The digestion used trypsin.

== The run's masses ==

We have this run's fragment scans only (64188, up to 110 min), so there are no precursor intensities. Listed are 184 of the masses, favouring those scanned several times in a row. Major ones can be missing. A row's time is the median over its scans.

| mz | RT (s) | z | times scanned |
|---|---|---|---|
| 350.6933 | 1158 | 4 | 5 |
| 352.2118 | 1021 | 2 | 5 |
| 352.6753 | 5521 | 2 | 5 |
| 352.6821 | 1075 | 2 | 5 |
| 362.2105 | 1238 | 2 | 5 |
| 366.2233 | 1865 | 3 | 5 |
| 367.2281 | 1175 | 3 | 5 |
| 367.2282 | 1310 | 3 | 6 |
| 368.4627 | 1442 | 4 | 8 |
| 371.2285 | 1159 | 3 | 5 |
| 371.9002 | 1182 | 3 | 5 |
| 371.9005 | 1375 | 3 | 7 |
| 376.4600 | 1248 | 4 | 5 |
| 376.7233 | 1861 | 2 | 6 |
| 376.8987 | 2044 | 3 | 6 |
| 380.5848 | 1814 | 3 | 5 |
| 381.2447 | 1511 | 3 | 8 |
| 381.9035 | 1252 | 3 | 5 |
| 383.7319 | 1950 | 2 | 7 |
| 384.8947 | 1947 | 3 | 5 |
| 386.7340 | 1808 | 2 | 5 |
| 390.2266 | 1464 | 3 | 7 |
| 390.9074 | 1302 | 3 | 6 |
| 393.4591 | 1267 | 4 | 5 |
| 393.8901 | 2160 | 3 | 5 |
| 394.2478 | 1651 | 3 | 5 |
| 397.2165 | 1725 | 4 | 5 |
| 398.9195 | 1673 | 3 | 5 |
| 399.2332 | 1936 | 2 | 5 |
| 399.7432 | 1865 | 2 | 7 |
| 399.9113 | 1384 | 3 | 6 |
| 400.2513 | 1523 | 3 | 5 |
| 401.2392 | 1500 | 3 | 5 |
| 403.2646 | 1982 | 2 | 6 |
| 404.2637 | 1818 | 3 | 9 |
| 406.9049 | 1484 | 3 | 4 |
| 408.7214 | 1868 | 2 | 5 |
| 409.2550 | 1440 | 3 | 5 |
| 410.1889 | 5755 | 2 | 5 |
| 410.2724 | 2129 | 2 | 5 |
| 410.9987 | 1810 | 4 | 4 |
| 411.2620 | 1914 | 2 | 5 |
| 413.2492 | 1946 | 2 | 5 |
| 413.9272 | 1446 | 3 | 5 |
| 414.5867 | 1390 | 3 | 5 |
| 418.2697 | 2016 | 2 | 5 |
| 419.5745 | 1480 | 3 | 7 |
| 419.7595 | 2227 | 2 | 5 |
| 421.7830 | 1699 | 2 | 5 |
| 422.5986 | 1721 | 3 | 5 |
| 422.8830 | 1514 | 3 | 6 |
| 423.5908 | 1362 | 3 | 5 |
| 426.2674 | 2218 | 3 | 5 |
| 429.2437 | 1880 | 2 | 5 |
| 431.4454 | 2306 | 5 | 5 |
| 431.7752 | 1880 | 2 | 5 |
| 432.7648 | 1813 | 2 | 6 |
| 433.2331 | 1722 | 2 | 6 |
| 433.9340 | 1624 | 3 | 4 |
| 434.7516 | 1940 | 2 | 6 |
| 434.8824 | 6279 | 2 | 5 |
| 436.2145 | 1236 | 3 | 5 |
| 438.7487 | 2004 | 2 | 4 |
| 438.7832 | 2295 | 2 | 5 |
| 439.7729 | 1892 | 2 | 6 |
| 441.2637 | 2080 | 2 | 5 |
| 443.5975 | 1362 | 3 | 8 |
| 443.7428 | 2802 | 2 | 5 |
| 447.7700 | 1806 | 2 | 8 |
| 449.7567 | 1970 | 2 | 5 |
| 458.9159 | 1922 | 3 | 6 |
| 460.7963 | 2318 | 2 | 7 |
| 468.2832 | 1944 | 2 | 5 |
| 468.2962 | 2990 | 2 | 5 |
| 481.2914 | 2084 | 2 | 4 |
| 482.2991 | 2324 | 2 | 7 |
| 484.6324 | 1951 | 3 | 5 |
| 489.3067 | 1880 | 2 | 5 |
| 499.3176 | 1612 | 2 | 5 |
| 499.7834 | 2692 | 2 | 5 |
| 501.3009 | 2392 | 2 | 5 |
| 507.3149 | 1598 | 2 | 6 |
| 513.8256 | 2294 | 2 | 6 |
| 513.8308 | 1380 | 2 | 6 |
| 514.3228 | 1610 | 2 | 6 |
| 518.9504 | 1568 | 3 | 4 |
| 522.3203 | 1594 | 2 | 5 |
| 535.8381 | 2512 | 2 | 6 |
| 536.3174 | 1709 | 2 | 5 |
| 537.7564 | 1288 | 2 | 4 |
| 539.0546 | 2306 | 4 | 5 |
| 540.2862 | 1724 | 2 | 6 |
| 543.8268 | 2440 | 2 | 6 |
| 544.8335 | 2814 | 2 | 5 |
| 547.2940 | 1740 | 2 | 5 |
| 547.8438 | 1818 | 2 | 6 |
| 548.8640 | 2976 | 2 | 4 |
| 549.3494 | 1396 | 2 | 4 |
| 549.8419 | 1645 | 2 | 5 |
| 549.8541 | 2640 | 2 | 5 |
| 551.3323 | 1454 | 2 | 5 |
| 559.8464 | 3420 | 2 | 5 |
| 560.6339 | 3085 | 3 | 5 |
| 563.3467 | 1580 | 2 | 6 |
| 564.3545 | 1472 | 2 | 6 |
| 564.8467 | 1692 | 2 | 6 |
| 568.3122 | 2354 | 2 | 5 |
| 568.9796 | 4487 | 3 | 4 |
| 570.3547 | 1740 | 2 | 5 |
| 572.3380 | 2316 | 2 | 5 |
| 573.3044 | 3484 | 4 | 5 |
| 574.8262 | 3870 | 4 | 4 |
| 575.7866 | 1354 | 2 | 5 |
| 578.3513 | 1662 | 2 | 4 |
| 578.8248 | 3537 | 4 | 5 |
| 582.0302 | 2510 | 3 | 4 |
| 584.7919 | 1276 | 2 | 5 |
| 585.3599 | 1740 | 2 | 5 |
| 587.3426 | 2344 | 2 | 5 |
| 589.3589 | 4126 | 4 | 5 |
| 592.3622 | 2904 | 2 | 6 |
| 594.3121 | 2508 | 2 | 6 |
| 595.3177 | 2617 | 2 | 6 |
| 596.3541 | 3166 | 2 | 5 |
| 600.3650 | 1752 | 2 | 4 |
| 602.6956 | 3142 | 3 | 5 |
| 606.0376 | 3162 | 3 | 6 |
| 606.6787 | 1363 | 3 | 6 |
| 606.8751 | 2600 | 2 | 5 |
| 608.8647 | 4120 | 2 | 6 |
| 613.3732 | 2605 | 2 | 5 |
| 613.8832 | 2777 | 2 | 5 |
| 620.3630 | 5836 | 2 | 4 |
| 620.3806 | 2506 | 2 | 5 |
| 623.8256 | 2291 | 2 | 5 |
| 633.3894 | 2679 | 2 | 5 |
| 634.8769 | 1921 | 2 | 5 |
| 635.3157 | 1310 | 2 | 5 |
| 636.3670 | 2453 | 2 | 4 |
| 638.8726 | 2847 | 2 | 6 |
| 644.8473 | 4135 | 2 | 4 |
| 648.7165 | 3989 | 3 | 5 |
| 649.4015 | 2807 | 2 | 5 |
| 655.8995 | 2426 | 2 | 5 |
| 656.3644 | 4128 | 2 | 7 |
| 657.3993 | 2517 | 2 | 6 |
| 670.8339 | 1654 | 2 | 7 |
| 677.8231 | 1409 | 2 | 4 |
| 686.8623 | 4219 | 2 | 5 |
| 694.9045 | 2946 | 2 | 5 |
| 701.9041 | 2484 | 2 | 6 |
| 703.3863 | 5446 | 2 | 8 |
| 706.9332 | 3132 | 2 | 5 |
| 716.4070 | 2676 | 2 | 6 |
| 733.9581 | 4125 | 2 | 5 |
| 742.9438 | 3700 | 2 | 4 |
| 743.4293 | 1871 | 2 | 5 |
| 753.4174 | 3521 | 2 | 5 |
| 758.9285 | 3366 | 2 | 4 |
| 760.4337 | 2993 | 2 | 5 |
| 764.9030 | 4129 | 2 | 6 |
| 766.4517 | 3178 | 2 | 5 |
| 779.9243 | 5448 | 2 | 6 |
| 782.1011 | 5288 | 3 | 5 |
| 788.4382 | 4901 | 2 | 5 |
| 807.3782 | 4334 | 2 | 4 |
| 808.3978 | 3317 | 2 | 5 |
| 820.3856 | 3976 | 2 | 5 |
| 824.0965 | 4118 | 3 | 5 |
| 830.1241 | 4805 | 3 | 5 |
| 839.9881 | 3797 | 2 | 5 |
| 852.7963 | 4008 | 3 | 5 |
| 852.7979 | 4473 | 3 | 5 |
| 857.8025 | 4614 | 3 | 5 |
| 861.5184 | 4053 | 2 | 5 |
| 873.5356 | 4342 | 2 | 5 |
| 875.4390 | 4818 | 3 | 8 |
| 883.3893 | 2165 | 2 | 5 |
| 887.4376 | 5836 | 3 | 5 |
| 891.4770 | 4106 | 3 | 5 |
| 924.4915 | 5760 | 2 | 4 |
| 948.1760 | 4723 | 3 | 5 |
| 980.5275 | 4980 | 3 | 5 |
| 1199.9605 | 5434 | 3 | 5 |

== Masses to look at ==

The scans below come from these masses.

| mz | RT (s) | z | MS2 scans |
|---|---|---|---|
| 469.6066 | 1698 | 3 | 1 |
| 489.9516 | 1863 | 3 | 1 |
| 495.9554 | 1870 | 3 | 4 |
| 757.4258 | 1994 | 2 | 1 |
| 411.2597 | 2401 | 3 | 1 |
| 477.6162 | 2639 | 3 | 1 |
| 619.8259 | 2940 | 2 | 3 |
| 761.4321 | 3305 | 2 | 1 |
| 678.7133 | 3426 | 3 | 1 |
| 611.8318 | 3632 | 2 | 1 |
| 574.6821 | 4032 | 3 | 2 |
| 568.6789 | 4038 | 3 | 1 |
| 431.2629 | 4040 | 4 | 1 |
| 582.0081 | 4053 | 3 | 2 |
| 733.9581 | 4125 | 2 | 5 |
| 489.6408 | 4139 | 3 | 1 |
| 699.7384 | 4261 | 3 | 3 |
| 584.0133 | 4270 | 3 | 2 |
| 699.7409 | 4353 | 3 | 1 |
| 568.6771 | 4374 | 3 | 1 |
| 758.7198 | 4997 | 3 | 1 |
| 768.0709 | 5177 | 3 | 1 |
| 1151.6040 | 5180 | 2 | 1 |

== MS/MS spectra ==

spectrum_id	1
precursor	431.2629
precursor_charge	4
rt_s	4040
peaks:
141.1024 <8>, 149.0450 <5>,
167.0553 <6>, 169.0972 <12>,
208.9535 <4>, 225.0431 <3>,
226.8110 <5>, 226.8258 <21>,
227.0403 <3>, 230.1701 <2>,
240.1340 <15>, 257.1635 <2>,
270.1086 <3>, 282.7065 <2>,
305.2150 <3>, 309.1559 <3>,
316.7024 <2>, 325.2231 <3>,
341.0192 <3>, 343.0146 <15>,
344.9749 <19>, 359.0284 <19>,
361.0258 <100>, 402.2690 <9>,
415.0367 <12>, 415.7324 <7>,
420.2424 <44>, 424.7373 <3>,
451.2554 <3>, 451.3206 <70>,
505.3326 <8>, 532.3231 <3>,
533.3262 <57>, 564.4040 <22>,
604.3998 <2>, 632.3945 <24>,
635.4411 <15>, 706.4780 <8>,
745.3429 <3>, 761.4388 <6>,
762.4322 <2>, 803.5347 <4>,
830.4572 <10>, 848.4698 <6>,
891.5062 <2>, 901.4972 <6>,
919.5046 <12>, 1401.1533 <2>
Matched peaks: internal AP-CO 141.1024; internal AP 169.0972; internal APA 240.1340; y2++ 282.7065; cleaved tag 305.2150; y5++ 402.2690; b1 420.2424; y1 451.3206; a2 505.3326; b2 533.3262; y2 564.4040; a3 604.3998; b3 632.3945; y3 635.4411; y4 706.4780; b4 761.4388; y5 803.5347; b5-H2O 830.4572; b5 848.4698; a6 891.5062; b6-H2O 901.4972; b6 919.5046
Match: [+304.2071]-DLVESAPAALK[+304.2071]
How sure: 99%

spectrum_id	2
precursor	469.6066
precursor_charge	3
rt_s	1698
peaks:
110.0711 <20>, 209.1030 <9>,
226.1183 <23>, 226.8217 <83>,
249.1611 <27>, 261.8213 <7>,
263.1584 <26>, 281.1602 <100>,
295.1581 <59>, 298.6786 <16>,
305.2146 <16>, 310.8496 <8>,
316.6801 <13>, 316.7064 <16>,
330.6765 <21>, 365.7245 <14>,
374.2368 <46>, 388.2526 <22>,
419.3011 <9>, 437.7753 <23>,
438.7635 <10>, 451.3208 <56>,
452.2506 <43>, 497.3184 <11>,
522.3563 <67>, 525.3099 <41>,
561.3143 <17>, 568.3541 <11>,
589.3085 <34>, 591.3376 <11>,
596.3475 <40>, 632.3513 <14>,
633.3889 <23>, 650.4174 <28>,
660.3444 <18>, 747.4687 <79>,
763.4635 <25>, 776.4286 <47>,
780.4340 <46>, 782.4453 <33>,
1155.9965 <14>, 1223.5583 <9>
Matched peaks: H immonium 110.0711; internal HA 209.1030; internal PQ 226.1183; b2++ 295.1581; cleaved tag 305.2146; b3++ 330.6765; y4-NH3++ 365.7245; y4++ 374.2368; y1 451.3208; b1 452.2506; y2 522.3563; b2-CH4SO 525.3099; a2 561.3143; b2 589.3085; b3-CH4SO 596.3475; a3 632.3513; y3-NH3 633.3889; y3 650.4174; b3 660.3444; y4 747.4687
Match: [+304.2071]-M[+15.9949]HAPQAK[+304.2071]
How sure: 99%

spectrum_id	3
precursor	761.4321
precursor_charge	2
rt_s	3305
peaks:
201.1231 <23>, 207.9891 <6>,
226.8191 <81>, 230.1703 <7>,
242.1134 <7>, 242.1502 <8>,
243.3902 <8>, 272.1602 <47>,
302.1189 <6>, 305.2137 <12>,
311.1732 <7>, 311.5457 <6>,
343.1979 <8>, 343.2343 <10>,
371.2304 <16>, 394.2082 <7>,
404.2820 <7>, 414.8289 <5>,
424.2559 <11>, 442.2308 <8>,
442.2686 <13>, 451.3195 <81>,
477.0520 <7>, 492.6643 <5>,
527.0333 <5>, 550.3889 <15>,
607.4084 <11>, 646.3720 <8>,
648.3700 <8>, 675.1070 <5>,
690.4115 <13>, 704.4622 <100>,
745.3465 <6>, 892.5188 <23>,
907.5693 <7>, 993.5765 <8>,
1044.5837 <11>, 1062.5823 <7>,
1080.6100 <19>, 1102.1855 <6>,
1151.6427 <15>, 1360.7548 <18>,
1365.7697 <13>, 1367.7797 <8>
Matched peaks: b2 201.1231; internal AVA 242.1502; b3 272.1602; cleaved tag 305.2137; internal GPGV 311.1732; a4 343.2343; b4 371.2304; b5-H2O 424.2559; b5 442.2686; y1 451.3195; y2 550.3889; y3 607.4084; y4 704.4622; y6 892.5188; y7 993.5765; y8-H2O 1062.5823; y8 1080.6100; y9 1151.6427
Match: SIAVASTMGPGVK[+304.2071]
How sure: 99%

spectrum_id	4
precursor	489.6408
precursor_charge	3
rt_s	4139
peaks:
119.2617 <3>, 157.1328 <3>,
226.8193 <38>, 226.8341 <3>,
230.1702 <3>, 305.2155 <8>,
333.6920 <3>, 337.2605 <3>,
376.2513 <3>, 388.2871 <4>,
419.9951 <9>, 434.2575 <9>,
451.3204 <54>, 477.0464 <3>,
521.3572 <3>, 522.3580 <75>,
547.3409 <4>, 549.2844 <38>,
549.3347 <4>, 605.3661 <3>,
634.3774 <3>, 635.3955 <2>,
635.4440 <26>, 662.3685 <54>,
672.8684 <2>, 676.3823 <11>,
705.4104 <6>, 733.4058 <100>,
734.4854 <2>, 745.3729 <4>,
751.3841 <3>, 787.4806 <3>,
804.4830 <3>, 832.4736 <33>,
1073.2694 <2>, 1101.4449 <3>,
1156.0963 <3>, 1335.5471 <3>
Matched peaks: cleaved tag 305.2155; b1 434.2575; y1 451.3204; y2 522.3580; b2 549.2844; a3 634.3774; y3 635.4440; b3 662.3685; a4 705.4104; b4 733.4058; a5 804.4830; b5 832.4736
Match: [+304.2071]-EDLAVLAK[+304.2071]
How sure: 99%

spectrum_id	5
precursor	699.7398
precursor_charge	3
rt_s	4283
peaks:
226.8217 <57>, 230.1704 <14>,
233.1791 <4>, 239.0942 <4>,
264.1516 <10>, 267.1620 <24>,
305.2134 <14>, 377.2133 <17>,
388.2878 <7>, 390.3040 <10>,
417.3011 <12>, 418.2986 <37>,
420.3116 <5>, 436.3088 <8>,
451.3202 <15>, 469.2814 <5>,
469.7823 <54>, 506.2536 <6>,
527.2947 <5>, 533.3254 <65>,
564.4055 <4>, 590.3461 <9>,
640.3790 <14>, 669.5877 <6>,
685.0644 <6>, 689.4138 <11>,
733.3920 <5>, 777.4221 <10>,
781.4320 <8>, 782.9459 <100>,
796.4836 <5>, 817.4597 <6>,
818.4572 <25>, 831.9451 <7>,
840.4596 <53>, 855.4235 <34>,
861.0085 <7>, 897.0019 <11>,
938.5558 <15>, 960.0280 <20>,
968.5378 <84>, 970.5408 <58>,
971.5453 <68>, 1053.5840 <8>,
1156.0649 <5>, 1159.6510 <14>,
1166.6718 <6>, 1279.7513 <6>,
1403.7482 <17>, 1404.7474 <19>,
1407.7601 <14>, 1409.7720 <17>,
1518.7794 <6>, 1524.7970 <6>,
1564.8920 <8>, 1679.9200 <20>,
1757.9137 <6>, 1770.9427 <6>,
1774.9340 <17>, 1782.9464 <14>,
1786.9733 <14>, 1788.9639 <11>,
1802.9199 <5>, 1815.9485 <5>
Matched peaks: cleaved tag 305.2134; y3 377.2133; a1 390.3040; b1 418.2986; y5++ 469.7823; y4 506.2536; y6++ 527.2947; b2 533.3254; b3 590.3461; y8++ 640.3790; b4 689.4138; y11++ 782.9459; b9++ 796.4836; b5 818.4572; y12-NH3++ 831.9451; y12++ 840.4596; b10++ 861.0085; y5 938.5558; y6 1053.5840; b8 1159.6510; y7 1166.6718; y8 1279.7513; y11 1564.8920; y12 1679.9200
Match: [+304.2071]-LN[+0.9840]GVELLDK[+304.2071]ETTR
How sure: 99%

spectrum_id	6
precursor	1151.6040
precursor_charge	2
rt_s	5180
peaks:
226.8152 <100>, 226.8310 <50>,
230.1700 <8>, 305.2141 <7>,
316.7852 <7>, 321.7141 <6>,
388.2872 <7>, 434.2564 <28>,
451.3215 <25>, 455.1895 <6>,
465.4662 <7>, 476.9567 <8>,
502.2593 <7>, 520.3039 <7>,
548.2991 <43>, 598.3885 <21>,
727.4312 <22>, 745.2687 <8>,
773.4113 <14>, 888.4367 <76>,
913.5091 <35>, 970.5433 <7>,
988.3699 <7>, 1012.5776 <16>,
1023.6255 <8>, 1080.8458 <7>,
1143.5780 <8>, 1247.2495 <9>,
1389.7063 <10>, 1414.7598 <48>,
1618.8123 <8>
Matched peaks: cleaved tag 305.2141; b1 434.2564; y1 451.3215; internal NPQD 455.1895; a2 520.3039; b2 548.2991; y2 598.3885; y3 727.4312; b4 773.4113; b5 888.4367; y4 913.5091; y5 1012.5776; b10 1389.7063; y9 1414.7598
Match: [+304.2071]-ENPQDPASFVWEFK[+304.2071]
How sure: 99%

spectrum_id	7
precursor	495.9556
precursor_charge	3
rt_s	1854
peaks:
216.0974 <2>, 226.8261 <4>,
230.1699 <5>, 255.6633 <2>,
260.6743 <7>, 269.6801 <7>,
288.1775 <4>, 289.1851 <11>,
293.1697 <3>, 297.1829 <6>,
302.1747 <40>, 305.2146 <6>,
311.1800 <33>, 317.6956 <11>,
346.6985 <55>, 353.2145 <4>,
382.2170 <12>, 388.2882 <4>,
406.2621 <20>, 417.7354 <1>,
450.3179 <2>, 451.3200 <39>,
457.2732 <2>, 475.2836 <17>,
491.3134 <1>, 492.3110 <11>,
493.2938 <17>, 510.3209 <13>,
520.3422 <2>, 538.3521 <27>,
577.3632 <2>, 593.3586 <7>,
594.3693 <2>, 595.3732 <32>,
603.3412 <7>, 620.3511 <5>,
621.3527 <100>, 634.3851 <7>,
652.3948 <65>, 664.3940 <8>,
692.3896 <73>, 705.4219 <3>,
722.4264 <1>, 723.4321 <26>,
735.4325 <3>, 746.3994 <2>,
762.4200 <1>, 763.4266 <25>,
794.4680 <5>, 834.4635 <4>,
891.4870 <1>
Matched peaks: internal SQ 216.0974; y2-H2O++ 260.6743; y2++ 269.6801; y3-H2O++ 289.1851; cleaved tag 305.2146; y4-H2O++ 317.6956; y5-H2O++ 353.2145; b1 406.2621; y1 451.3200; b2-H2O 475.2836; b2 493.2938; y2-H2O 520.3422; y2 538.3521; y3-H2O 577.3632; a3 593.3586; y3 595.3732; b3-H2O 603.3412; b3 621.3527; y4-H2O 634.3851; y4 652.3948; a4 664.3940; b4 692.3896; y5-H2O 705.4219; y5 723.4321; a5 735.4325; b5-NH3 746.3994; b5 763.4266; y6 794.4680; b6 834.4635; b7 891.4870
Match: [+304.2071]-TSQAAAGGSK[+304.2071]
How sure: 99%

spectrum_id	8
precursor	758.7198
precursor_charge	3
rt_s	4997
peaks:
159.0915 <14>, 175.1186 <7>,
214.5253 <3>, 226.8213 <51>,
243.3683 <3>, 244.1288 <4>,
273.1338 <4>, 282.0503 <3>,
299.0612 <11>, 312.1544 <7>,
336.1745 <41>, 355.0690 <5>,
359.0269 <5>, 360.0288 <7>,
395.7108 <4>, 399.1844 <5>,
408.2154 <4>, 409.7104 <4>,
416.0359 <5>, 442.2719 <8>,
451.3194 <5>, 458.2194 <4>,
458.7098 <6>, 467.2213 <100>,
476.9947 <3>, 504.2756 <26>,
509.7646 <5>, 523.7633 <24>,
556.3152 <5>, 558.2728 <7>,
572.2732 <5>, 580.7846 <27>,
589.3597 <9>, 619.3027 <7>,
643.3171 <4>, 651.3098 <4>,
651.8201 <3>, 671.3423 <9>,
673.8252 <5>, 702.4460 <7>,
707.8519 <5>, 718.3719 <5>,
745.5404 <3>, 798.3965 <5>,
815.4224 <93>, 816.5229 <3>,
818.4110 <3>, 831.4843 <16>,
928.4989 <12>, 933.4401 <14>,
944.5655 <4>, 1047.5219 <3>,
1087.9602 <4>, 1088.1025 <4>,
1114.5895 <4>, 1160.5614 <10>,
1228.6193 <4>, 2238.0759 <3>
Matched peaks: W immonium 159.0915; y1 175.1186; y4-NH3++ 244.1288; internal PVD 312.1544; b3++ 336.1745; internal PVDS 399.1844; y7++ 408.2154; b4++ 409.7104; b1 442.2719; b5-H2O++ 458.2194; b5-NH3++ 458.7098; b5++ 467.2213; y4 504.2756; b6++ 523.7633; b2 556.3152; b7-NH3++ 572.2732; b7++ 580.7846; y5 619.3027; b3 671.3423; b8++ 673.8252; y6 718.3719; y7-NH3 798.3965; y7 815.4224; b4 818.4110; y8 928.4989; b5 933.4401; y9 1114.5895; b7 1160.5614; y10 1228.6193
Match: [+304.2071]-HNDFDLNWIPVDSIER
How sure: 99%

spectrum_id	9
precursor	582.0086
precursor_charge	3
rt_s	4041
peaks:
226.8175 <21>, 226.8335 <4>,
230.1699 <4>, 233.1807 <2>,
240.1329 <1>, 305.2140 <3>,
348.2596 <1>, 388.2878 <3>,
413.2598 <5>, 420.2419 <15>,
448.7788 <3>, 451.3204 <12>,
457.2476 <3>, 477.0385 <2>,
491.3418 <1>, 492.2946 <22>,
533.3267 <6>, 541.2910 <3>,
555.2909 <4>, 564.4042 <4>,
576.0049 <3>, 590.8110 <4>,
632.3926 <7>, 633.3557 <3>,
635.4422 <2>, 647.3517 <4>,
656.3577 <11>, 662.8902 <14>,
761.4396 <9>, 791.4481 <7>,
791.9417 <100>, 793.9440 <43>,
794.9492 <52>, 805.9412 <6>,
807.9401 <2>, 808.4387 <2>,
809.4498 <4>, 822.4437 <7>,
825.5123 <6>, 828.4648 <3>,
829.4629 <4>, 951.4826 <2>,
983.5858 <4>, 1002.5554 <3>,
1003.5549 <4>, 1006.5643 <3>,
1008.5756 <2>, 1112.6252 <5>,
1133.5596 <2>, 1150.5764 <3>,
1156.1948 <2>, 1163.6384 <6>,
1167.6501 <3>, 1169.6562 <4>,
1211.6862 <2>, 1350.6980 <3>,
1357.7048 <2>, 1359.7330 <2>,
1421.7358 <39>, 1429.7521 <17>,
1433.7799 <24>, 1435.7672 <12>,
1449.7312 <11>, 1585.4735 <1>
Matched peaks: no ion series assigned
Match: unknown

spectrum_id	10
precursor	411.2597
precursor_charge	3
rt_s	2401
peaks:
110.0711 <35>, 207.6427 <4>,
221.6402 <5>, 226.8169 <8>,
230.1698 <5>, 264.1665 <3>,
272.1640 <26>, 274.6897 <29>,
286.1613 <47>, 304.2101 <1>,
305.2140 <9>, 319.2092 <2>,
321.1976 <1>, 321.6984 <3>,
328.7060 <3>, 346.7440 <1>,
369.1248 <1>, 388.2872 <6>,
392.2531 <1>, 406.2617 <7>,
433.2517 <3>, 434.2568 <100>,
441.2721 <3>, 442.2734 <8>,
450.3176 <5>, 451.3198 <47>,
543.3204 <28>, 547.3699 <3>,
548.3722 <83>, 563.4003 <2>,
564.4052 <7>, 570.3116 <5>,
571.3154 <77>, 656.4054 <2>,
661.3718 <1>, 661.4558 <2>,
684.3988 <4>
Matched peaks: y2++ 274.6897; cleaved tag 305.2140; y1 451.3198; y2 548.3722; y3 661.4558; b6 684.3988
Match: [+42.0106]-SITVQLPK[+304.2071]
How sure: 70%

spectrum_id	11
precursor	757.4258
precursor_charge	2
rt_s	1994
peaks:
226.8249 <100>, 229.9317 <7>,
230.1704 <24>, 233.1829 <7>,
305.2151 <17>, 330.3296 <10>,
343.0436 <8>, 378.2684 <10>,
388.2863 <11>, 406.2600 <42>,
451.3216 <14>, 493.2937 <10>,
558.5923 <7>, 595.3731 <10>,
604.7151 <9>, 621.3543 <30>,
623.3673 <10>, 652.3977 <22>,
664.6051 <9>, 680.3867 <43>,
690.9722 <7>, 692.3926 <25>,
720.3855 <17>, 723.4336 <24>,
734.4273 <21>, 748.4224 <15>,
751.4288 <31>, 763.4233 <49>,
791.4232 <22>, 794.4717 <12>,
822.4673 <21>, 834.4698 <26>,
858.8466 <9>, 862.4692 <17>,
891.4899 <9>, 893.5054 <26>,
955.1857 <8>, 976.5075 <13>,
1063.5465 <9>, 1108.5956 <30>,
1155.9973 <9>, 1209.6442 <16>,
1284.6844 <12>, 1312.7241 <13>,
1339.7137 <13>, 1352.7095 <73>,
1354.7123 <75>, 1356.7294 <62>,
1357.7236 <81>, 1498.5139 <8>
Against scan 7, this peptide measures about 27.99 Da heavier. Recurring here: that scan's b1, b2, b3, b4, b5, b6, b7 and y1. Moved by the same mass: scan 7's y3 to 623.3673, y4 to 680.3867, y5 to 751.4288, y6 to 822.4673.
Matched peaks: cleaved tag 305.2151; a1 378.2684; b1 406.2600; y1 451.3216; b2 493.2937; b3 621.3543; y3 623.3673; y4 680.3867; b4 692.3926; parent-H2O++ 748.4224; y5 751.4288; b5 763.4233; y6 822.4673; b6 834.4698; b7 891.4899; y7 893.5054; b9 1063.5465; y9 1108.5956
Match: [+304.2071]-TSQAAAGGS[+27.9949]K[+304.2071]
How sure: 70%

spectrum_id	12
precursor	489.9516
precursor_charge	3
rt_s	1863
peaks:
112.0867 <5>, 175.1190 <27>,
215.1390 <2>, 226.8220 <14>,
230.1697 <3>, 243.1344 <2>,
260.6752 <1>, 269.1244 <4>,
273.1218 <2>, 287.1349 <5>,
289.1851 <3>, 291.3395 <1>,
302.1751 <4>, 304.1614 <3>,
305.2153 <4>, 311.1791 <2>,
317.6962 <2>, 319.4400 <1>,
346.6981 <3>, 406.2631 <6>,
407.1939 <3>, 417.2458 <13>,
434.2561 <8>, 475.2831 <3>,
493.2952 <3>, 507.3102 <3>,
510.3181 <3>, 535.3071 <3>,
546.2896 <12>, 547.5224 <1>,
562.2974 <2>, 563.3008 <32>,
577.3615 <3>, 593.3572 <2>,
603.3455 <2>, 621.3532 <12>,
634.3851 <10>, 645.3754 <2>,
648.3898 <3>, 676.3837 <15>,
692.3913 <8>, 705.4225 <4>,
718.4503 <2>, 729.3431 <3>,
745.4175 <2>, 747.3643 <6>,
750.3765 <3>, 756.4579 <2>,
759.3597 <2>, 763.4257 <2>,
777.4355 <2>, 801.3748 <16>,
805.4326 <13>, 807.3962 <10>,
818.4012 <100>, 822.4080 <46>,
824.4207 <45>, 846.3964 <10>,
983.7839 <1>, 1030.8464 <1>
Matched peaks: y2++ 260.6752; y3++ 289.1851; cleaved tag 305.2153; y4++ 317.6962; b1 406.2631; b2-H2O 475.2831; b2 493.2952; y3 577.3615; a3 593.3572; b3-H2O 603.3455; b3 621.3532; y4 634.3851; b4 692.3913; y5 705.4225; b5-H2O 745.4175; b5 763.4257
Match: [+304.2071]-TSQAAAGGS[-18.0106]K[+304.2071]
How sure: 40%

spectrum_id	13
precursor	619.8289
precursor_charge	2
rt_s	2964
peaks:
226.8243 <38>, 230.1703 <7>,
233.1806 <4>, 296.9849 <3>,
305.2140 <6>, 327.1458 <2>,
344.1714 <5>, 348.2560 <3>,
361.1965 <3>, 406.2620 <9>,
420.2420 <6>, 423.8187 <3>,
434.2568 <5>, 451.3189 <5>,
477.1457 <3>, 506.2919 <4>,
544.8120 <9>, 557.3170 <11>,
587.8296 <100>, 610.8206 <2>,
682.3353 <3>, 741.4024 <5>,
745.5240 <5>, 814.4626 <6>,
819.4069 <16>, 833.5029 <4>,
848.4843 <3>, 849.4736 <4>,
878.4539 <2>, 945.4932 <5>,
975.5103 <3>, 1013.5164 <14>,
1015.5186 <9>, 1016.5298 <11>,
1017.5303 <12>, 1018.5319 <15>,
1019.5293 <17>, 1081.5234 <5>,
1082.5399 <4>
Matched peaks: cleaved tag 305.2140; y2-NH3 344.1714; y2 361.1965; a1 406.2620; b1 434.2568; y4 557.3170; parent-CH4SO++ 587.8296; parent-H2O++ 610.8206; b3 682.3353; y6-CH4SO 741.4024; b5-CH4SO 814.4626; b5 878.4539
Match: [+304.2071]-EM[+15.9949]TPVWR
How sure: 90%

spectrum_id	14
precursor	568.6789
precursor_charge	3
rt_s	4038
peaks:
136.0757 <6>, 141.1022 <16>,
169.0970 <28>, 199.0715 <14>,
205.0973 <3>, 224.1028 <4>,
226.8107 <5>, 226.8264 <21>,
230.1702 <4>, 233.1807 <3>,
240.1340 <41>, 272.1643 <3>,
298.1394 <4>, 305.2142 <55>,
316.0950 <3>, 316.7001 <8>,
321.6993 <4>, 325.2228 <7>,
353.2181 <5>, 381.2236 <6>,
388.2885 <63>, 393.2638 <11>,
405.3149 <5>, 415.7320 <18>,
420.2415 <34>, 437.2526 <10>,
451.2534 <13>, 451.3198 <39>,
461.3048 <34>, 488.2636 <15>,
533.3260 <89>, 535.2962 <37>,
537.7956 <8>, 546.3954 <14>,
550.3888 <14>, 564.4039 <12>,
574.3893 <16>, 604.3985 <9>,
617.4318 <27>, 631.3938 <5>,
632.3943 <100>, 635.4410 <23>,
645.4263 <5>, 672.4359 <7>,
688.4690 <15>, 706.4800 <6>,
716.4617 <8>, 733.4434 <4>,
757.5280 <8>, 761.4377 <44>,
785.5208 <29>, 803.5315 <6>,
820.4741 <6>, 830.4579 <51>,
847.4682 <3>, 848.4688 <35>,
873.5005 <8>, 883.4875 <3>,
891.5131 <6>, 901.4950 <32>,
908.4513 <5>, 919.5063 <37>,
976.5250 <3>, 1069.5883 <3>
Matched peaks: no ion series assigned
Match: unidentified

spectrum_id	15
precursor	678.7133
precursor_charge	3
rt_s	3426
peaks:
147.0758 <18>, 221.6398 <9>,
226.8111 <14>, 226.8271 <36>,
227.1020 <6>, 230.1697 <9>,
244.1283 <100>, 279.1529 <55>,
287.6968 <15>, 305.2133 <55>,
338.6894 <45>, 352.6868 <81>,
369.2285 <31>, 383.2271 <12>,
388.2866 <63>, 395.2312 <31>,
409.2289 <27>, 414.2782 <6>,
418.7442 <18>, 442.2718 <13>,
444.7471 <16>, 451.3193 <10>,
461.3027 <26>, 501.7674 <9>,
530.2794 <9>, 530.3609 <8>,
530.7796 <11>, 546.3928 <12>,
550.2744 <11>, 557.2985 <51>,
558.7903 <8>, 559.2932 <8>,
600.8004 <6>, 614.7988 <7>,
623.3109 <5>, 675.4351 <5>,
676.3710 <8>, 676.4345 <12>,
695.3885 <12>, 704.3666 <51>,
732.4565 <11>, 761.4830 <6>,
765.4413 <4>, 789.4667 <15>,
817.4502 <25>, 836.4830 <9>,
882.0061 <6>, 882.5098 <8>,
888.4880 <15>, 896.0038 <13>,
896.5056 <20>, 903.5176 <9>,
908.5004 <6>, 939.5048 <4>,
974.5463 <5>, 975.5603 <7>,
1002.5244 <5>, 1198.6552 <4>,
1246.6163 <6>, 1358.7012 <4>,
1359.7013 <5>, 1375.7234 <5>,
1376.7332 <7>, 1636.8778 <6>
Matched peaks: y1 147.0758; b1++ 221.6398; y2-NH3 227.1020; y2 244.1283; b2++ 279.1529; cleaved tag 305.2133; b3++ 352.6868; b4++ 409.2289; a1 414.2782; b1 442.2718; b5++ 444.7471; b6++ 501.7674; b7++ 530.2794; internal K[+304.2071]P 530.3609; b7++ isotope 530.7796; internal LK[+304.2071] 546.3928; b8-NH3++ 550.2744; b2 557.2985; b8++ 558.7903; b8++ isotope 559.2932; b9-NH3++ 614.7988; b9++ 623.3109; internal ELK[+304.2071] 675.4351; a3 676.3710; y3 676.4345; b3 704.3666; internal GELK[+304.2071] 732.4565; b4 817.4502; b5 888.4880; b11++ 896.0038; b11++ isotope 896.5056; b6 1002.5244; b10 1358.7012; b10 isotope 1359.7013
Match: [+304.2071]-HDFIANGGELK[+304.2071]PQ
How sure: 99%

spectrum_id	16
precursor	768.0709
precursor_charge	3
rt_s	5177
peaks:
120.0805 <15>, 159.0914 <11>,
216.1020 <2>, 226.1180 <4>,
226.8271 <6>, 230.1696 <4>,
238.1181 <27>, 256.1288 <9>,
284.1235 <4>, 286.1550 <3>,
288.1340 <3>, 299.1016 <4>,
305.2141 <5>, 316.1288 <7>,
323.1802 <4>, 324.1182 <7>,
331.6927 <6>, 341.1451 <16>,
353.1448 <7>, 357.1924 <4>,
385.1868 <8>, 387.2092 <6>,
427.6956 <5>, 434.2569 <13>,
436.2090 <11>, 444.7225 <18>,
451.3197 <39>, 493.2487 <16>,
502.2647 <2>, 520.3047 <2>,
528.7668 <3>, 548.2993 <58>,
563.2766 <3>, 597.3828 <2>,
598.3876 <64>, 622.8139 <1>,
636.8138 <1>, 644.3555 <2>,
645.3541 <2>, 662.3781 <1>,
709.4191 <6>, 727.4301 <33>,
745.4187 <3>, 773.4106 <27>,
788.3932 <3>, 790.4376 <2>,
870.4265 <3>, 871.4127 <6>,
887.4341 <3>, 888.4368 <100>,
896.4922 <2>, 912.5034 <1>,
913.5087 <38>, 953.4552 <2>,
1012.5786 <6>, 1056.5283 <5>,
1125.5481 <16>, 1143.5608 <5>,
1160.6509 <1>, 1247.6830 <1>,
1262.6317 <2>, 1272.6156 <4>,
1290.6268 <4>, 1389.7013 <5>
The same neutral mass as scan 6, in a different charge state and at about the same time. Shared peaks include that scan's b4, b5, b10, y1, y2, y3, y4 and y5.
Matched peaks: F immonium 120.0805; W immonium 159.0914; internal PQ 226.1180; internal PAS-H2O 238.1181; internal PAS 256.1288; internal DPA 284.1235; internal VW 286.1550; internal WE-CO 288.1340; cleaved tag 305.2141; internal WE 316.1288; internal PQD 341.1451; b1 434.2569; y1 451.3197; internal PASFV 502.2647; a2 520.3047; b2 548.2993; y2 598.3876; b3 645.3541; y3-H2O 709.4191; y3 727.4301; a4 745.4187; b4 773.4106; b5-H2O 870.4265; b5-NH3 871.4127; b5 888.4368; y4 913.5087; y5 1012.5786; b7 1056.5283; b8-H2O 1125.5481; b8 1143.5608; a9 1262.6317; b9-H2O 1272.6156; b9 1290.6268; b10 1389.7013
Match: [+304.2071]-ENPQDPASFVWEFK[+304.2071]
How sure: 99%

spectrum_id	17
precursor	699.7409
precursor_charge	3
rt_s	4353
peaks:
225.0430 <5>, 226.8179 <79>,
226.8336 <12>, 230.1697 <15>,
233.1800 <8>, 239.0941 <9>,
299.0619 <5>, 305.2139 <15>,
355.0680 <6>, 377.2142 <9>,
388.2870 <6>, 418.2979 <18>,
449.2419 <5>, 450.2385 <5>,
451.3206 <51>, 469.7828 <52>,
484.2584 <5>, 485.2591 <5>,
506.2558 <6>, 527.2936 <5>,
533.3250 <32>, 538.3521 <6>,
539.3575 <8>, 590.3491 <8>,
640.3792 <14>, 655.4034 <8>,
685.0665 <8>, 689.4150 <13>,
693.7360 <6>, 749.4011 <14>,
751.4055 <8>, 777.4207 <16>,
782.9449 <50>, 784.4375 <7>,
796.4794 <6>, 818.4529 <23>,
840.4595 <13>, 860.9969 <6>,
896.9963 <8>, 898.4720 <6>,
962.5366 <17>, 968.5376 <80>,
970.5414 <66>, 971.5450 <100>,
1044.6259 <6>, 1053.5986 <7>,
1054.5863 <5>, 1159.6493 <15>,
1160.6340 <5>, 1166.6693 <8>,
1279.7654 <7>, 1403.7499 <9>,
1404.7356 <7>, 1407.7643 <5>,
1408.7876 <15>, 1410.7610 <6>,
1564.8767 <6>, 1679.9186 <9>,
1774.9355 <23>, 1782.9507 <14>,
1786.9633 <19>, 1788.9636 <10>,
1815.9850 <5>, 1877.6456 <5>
The same precursor as scan 5. The peaks in common include that scan's y5++, y6++, y7, y8++, y11, y11++, y12 and y12++.
Matched peaks: cleaved tag 305.2139; y3 377.2142; b1 418.2979; y5++ 469.7828; y4 506.2558; y6++ 527.2936; b2 533.3250; b3 590.3491; y8++ 640.3792; b4 689.4150; parent-H2O+++ 693.7360; y11++ 782.9449; b9++ 796.4794; b5 818.4529; y12++ 840.4595; b10++ 860.9969; b7 1044.6259; b8 1159.6493; y7 1166.6693; y9 1408.7876; y11 1564.8767; y12 1679.9186
Match: [+304.2071]-LN[+0.9840]GVELLDK[+304.2071]ETTR
How sure: 99%

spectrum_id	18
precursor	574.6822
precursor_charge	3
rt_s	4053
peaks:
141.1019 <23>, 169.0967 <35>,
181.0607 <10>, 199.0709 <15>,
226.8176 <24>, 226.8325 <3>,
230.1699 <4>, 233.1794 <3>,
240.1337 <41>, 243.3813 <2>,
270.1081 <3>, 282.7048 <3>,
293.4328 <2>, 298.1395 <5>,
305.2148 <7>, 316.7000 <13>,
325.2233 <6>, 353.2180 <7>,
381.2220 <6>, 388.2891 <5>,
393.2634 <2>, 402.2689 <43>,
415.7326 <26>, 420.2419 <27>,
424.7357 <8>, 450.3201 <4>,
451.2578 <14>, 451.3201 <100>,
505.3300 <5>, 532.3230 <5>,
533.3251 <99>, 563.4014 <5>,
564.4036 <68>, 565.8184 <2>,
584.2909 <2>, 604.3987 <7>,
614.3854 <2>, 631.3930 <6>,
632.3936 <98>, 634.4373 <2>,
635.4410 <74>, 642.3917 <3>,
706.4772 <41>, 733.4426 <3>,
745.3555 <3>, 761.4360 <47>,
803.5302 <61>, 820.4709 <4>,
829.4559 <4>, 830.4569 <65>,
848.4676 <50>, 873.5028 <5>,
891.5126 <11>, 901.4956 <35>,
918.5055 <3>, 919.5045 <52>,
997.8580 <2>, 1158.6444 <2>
The same neutral mass as scan 1, at another charge and at about the same time. Recurring here: that scan's b6, y1, y2, y2++, y3, y4, y5 and y5++.
Matched peaks: internal AP-CO 141.1019; internal AP 169.0967; internal APA 240.1337; y2++ 282.7048; cleaved tag 305.2148; internal PAAL 353.2180; y5++ 402.2689; b1 420.2419; y1 451.3201; a2 505.3300; b2 533.3251; y2 564.4036; a3 604.3987; b3-H2O 614.3854; b3 632.3936; y3 635.4410; y4 706.4772; a4 733.4426; b4 761.4360; y5 803.5302; a5 820.4709; b5-H2O 830.4569; b5 848.4676; a6 891.5126; b6-H2O 901.4956; b6 919.5045
Match: [+304.2071]-DLVESAPAALK[+304.2071]
How sure: 99%

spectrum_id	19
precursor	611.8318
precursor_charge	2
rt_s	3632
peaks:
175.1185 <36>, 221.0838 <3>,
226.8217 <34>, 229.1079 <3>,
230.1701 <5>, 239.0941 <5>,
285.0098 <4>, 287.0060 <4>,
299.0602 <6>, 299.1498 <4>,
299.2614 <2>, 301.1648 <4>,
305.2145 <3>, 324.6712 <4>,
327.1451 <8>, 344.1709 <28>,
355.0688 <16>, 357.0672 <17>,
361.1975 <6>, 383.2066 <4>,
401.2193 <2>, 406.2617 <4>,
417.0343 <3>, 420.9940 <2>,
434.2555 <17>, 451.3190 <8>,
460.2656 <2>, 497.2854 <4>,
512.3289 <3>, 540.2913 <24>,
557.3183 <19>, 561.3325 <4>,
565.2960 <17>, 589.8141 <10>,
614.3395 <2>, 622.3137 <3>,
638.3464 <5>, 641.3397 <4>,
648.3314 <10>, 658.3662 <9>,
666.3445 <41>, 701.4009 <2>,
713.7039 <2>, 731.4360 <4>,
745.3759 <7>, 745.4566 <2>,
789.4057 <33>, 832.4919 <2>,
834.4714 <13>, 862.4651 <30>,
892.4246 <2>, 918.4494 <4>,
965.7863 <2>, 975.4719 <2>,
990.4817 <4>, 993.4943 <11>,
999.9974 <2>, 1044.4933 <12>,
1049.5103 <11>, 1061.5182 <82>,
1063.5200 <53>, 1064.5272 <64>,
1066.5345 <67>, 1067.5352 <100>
Relative to scan 13, the neutral mass is about 15.99 Da lighter. Recurring here: that scan's b1, y2 and y4. Moved by the same mass: that scan's b3 to 666.3445, b5 to 862.4651.
Matched peaks: y1 175.1185; cleaved tag 305.2145; y2-NH3 344.1709; y2 361.1975; internal PVW 383.2066; a1 406.2617; b1 434.2555; y3 460.2656; y4-NH3 540.2913; y4 557.3183; b2 565.2960; a3 638.3464; y5-NH3 641.3397; b3-H2O 648.3314; y5 658.3662; b3 666.3445; y6 789.4057; a5 834.4714; b5 862.4651
Match: [+304.2071]-EMTPVWR
How sure: 99%

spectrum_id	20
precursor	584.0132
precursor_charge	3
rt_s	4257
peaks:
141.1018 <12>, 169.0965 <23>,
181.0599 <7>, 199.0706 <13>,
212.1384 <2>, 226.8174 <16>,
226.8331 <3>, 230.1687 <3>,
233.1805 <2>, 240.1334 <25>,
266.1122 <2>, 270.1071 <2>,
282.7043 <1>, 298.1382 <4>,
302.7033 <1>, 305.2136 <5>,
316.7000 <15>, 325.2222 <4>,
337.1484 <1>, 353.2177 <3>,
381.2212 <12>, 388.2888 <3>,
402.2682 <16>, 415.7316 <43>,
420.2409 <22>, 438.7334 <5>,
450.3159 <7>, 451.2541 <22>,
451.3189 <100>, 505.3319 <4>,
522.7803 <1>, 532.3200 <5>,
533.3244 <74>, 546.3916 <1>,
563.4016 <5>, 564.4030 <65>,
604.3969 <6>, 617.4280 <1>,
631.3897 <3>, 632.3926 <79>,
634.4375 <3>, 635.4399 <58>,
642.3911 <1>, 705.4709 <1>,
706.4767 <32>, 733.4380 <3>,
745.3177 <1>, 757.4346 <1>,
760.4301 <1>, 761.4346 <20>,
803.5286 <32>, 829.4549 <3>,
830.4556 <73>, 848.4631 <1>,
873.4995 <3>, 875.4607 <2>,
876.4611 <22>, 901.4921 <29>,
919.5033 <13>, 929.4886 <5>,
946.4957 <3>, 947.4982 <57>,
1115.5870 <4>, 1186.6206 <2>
Against scan 18, this peptide measures about 27.99 Da heavier. Shared peaks include that scan's b4, y1, y2, y2++, y3, y4, y5 and y5++. Shifted by that mass: that scan's b5 to 876.4611, b6 to 947.4982.
Matched peaks: internal AP-CO 141.1018; internal AP 169.0965; internal APA 240.1334; y2++ 282.7043; cleaved tag 305.2136; internal PAAL 353.2177; y5++ 402.2682; b1 420.2409; y1 451.3189; a2 505.3319; b2 533.3244; y2-H2O 546.3916; y2 564.4030; a3 604.3969; y3-H2O 617.4280; b3 632.3926; y3 635.4399; y4 706.4767; a4 733.4380; b4 761.4346; y5 803.5286; a5 848.4631; b5 876.4611; a6 919.5033; b6-H2O 929.4886; b6 947.4982; b8 1115.5870; b9 1186.6206
Match: [+304.2071]-DLVES[+27.9949]APAALK[+304.2071]
How sure: 90%

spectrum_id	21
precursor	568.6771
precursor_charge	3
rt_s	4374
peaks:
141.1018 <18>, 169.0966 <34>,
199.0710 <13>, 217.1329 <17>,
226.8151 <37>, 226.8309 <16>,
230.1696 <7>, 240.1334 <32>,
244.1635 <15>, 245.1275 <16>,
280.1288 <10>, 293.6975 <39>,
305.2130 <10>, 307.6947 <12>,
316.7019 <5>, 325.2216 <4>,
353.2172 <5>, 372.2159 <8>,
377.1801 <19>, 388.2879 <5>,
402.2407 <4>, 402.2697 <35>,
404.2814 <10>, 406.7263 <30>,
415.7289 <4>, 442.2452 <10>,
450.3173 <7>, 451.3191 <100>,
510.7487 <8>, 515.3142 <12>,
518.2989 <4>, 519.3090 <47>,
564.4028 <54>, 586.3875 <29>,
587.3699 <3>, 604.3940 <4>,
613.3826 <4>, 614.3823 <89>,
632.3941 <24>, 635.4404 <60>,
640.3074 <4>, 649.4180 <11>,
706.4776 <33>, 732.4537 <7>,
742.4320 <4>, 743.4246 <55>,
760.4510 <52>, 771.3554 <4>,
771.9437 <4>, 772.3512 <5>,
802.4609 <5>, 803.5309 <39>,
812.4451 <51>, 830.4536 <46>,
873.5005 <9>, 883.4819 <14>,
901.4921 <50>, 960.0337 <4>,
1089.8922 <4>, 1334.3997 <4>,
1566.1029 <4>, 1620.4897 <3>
Compared with scan 1, this peptide measures about 18.01 Da lighter. Recurring here: that scan's y1, y2, y3, y4, y5 and y5++. Moved by the same mass: that scan's b2 to 515.3142, b3 to 614.3823, b4 to 743.4246, b5 to 830.4536, b6 to 901.4921.
Matched peaks: internal AP-CO 141.1018; internal AP 169.0966; internal APA 240.1334; cleaved tag 305.2130; internal PAAL 353.2172; y5++ 402.2697; y1 451.3191; b2 515.3142; y2 564.4028; a3 586.3875; b3 614.3823; y3 635.4404; y4 706.4776; b4 743.4246; a5 802.4609; y5 803.5309; b5-H2O 812.4451; b5 830.4536; a6 873.5005; b6-H2O 883.4819; b6 901.4921
Match: [+304.2071]-D[-18.0106]LVESAPAALK[+304.2071]
How sure: 85%

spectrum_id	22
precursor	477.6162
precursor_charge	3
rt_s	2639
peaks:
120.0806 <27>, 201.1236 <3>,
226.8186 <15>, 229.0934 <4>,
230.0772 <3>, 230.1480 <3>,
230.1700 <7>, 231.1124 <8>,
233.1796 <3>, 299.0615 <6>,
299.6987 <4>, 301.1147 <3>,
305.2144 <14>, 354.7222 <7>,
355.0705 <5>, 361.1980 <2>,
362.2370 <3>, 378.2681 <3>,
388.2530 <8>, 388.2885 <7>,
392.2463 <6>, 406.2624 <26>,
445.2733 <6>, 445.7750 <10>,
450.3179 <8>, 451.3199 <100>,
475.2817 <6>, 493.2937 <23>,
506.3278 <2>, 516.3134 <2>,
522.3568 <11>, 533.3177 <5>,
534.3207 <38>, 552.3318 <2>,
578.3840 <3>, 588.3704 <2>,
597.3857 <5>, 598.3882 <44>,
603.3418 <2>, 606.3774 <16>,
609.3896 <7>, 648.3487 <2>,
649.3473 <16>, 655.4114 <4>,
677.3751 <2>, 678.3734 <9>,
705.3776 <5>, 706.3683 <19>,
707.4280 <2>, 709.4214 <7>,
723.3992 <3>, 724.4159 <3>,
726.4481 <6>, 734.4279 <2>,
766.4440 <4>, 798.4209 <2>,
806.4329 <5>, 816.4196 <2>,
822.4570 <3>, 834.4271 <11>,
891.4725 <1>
Matched peaks: cleaved tag 305.2144; b1 392.2463; y1 451.3199; b2-H2O 475.2817; b2 493.2937; y2 522.3568; a3 578.3840; b3-H2O 588.3704; b3 606.3774; y3 609.3896; b4 707.4280; y4 724.4159; b5 822.4570; b6-H2O 891.4725
Match: [+304.2071]-STLTDSAK[+304.2071]
How sure: 99%

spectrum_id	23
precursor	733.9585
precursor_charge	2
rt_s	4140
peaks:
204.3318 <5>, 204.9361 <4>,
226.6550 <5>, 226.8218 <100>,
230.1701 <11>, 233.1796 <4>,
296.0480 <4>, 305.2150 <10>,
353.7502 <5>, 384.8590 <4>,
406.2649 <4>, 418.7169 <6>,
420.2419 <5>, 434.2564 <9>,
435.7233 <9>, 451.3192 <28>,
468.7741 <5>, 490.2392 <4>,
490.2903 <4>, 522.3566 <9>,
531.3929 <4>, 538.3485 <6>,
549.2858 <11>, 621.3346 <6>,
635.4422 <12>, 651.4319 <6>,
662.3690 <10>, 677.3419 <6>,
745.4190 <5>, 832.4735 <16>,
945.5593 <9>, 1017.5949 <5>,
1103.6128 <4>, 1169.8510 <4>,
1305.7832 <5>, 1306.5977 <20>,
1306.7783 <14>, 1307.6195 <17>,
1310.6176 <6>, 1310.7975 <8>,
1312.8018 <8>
The same neutral mass as scan 4, in a different charge state and at about the same time. Recurring here: that scan's b1, b2, b3, b5, y1, y2 and y3.
Matched peaks: cleaved tag 305.2150; a1 406.2649; b1 434.2564; y1 451.3192; y2 522.3566; b2 549.2858; y3 635.4422; b3 662.3690; b5 832.4735; b6 945.5593
Match: [+304.2071]-EDLAVLAK[+304.2071]
How sure: 99%

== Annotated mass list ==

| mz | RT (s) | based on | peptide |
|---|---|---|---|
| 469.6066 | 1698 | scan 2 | [+304.2071]-M[+15.9949]HAPQAK[+304.2071] |
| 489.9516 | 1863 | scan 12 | [+304.2071]-TSQAAAGGS[-18.0106]K[+304.2071] (only a guess) |
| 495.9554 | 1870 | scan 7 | [+304.2071]-TSQAAAGGSK[+304.2071] |
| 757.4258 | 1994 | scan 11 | [+304.2071]-TSQAAAGGS[+27.9949]K[+304.2071] (uncertain) |
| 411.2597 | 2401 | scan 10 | [+42.0106]-SITVQLPK[+304.2071] (uncertain) |
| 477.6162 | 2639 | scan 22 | [+304.2071]-STLTDSAK[+304.2071] |
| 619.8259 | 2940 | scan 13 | [+304.2071]-EM[+15.9949]TPVWR |
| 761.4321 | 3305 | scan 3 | SIAVASTMGPGVK[+304.2071] |
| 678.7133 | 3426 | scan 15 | [+304.2071]-HDFIANGGELK[+304.2071]PQ |
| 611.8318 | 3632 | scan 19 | [+304.2071]-EMTPVWR |
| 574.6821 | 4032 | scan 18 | [+304.2071]-DLVESAPAALK[+304.2071] |
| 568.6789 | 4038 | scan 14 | not assigned |
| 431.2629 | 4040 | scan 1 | [+304.2071]-DLVESAPAALK[+304.2071] |
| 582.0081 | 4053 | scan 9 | not assigned |
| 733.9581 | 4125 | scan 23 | [+304.2071]-EDLAVLAK[+304.2071] |
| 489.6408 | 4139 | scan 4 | [+304.2071]-EDLAVLAK[+304.2071] |
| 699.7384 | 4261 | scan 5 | [+304.2071]-LN[+0.9840]GVELLDK[+304.2071]ETTR |
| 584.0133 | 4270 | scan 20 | [+304.2071]-DLVES[+27.9949]APAALK[+304.2071] |
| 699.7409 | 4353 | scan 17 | [+304.2071]-LN[+0.9840]GVELLDK[+304.2071]ETTR |
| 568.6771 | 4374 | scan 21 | [+304.2071]-D[-18.0106]LVESAPAALK[+304.2071] |
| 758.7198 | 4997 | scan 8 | [+304.2071]-HNDFDLNWIPVDSIER |
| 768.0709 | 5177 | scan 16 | [+304.2071]-ENPQDPASFVWEFK[+304.2071] |
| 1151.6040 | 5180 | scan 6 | [+304.2071]-ENPQDPASFVWEFK[+304.2071] |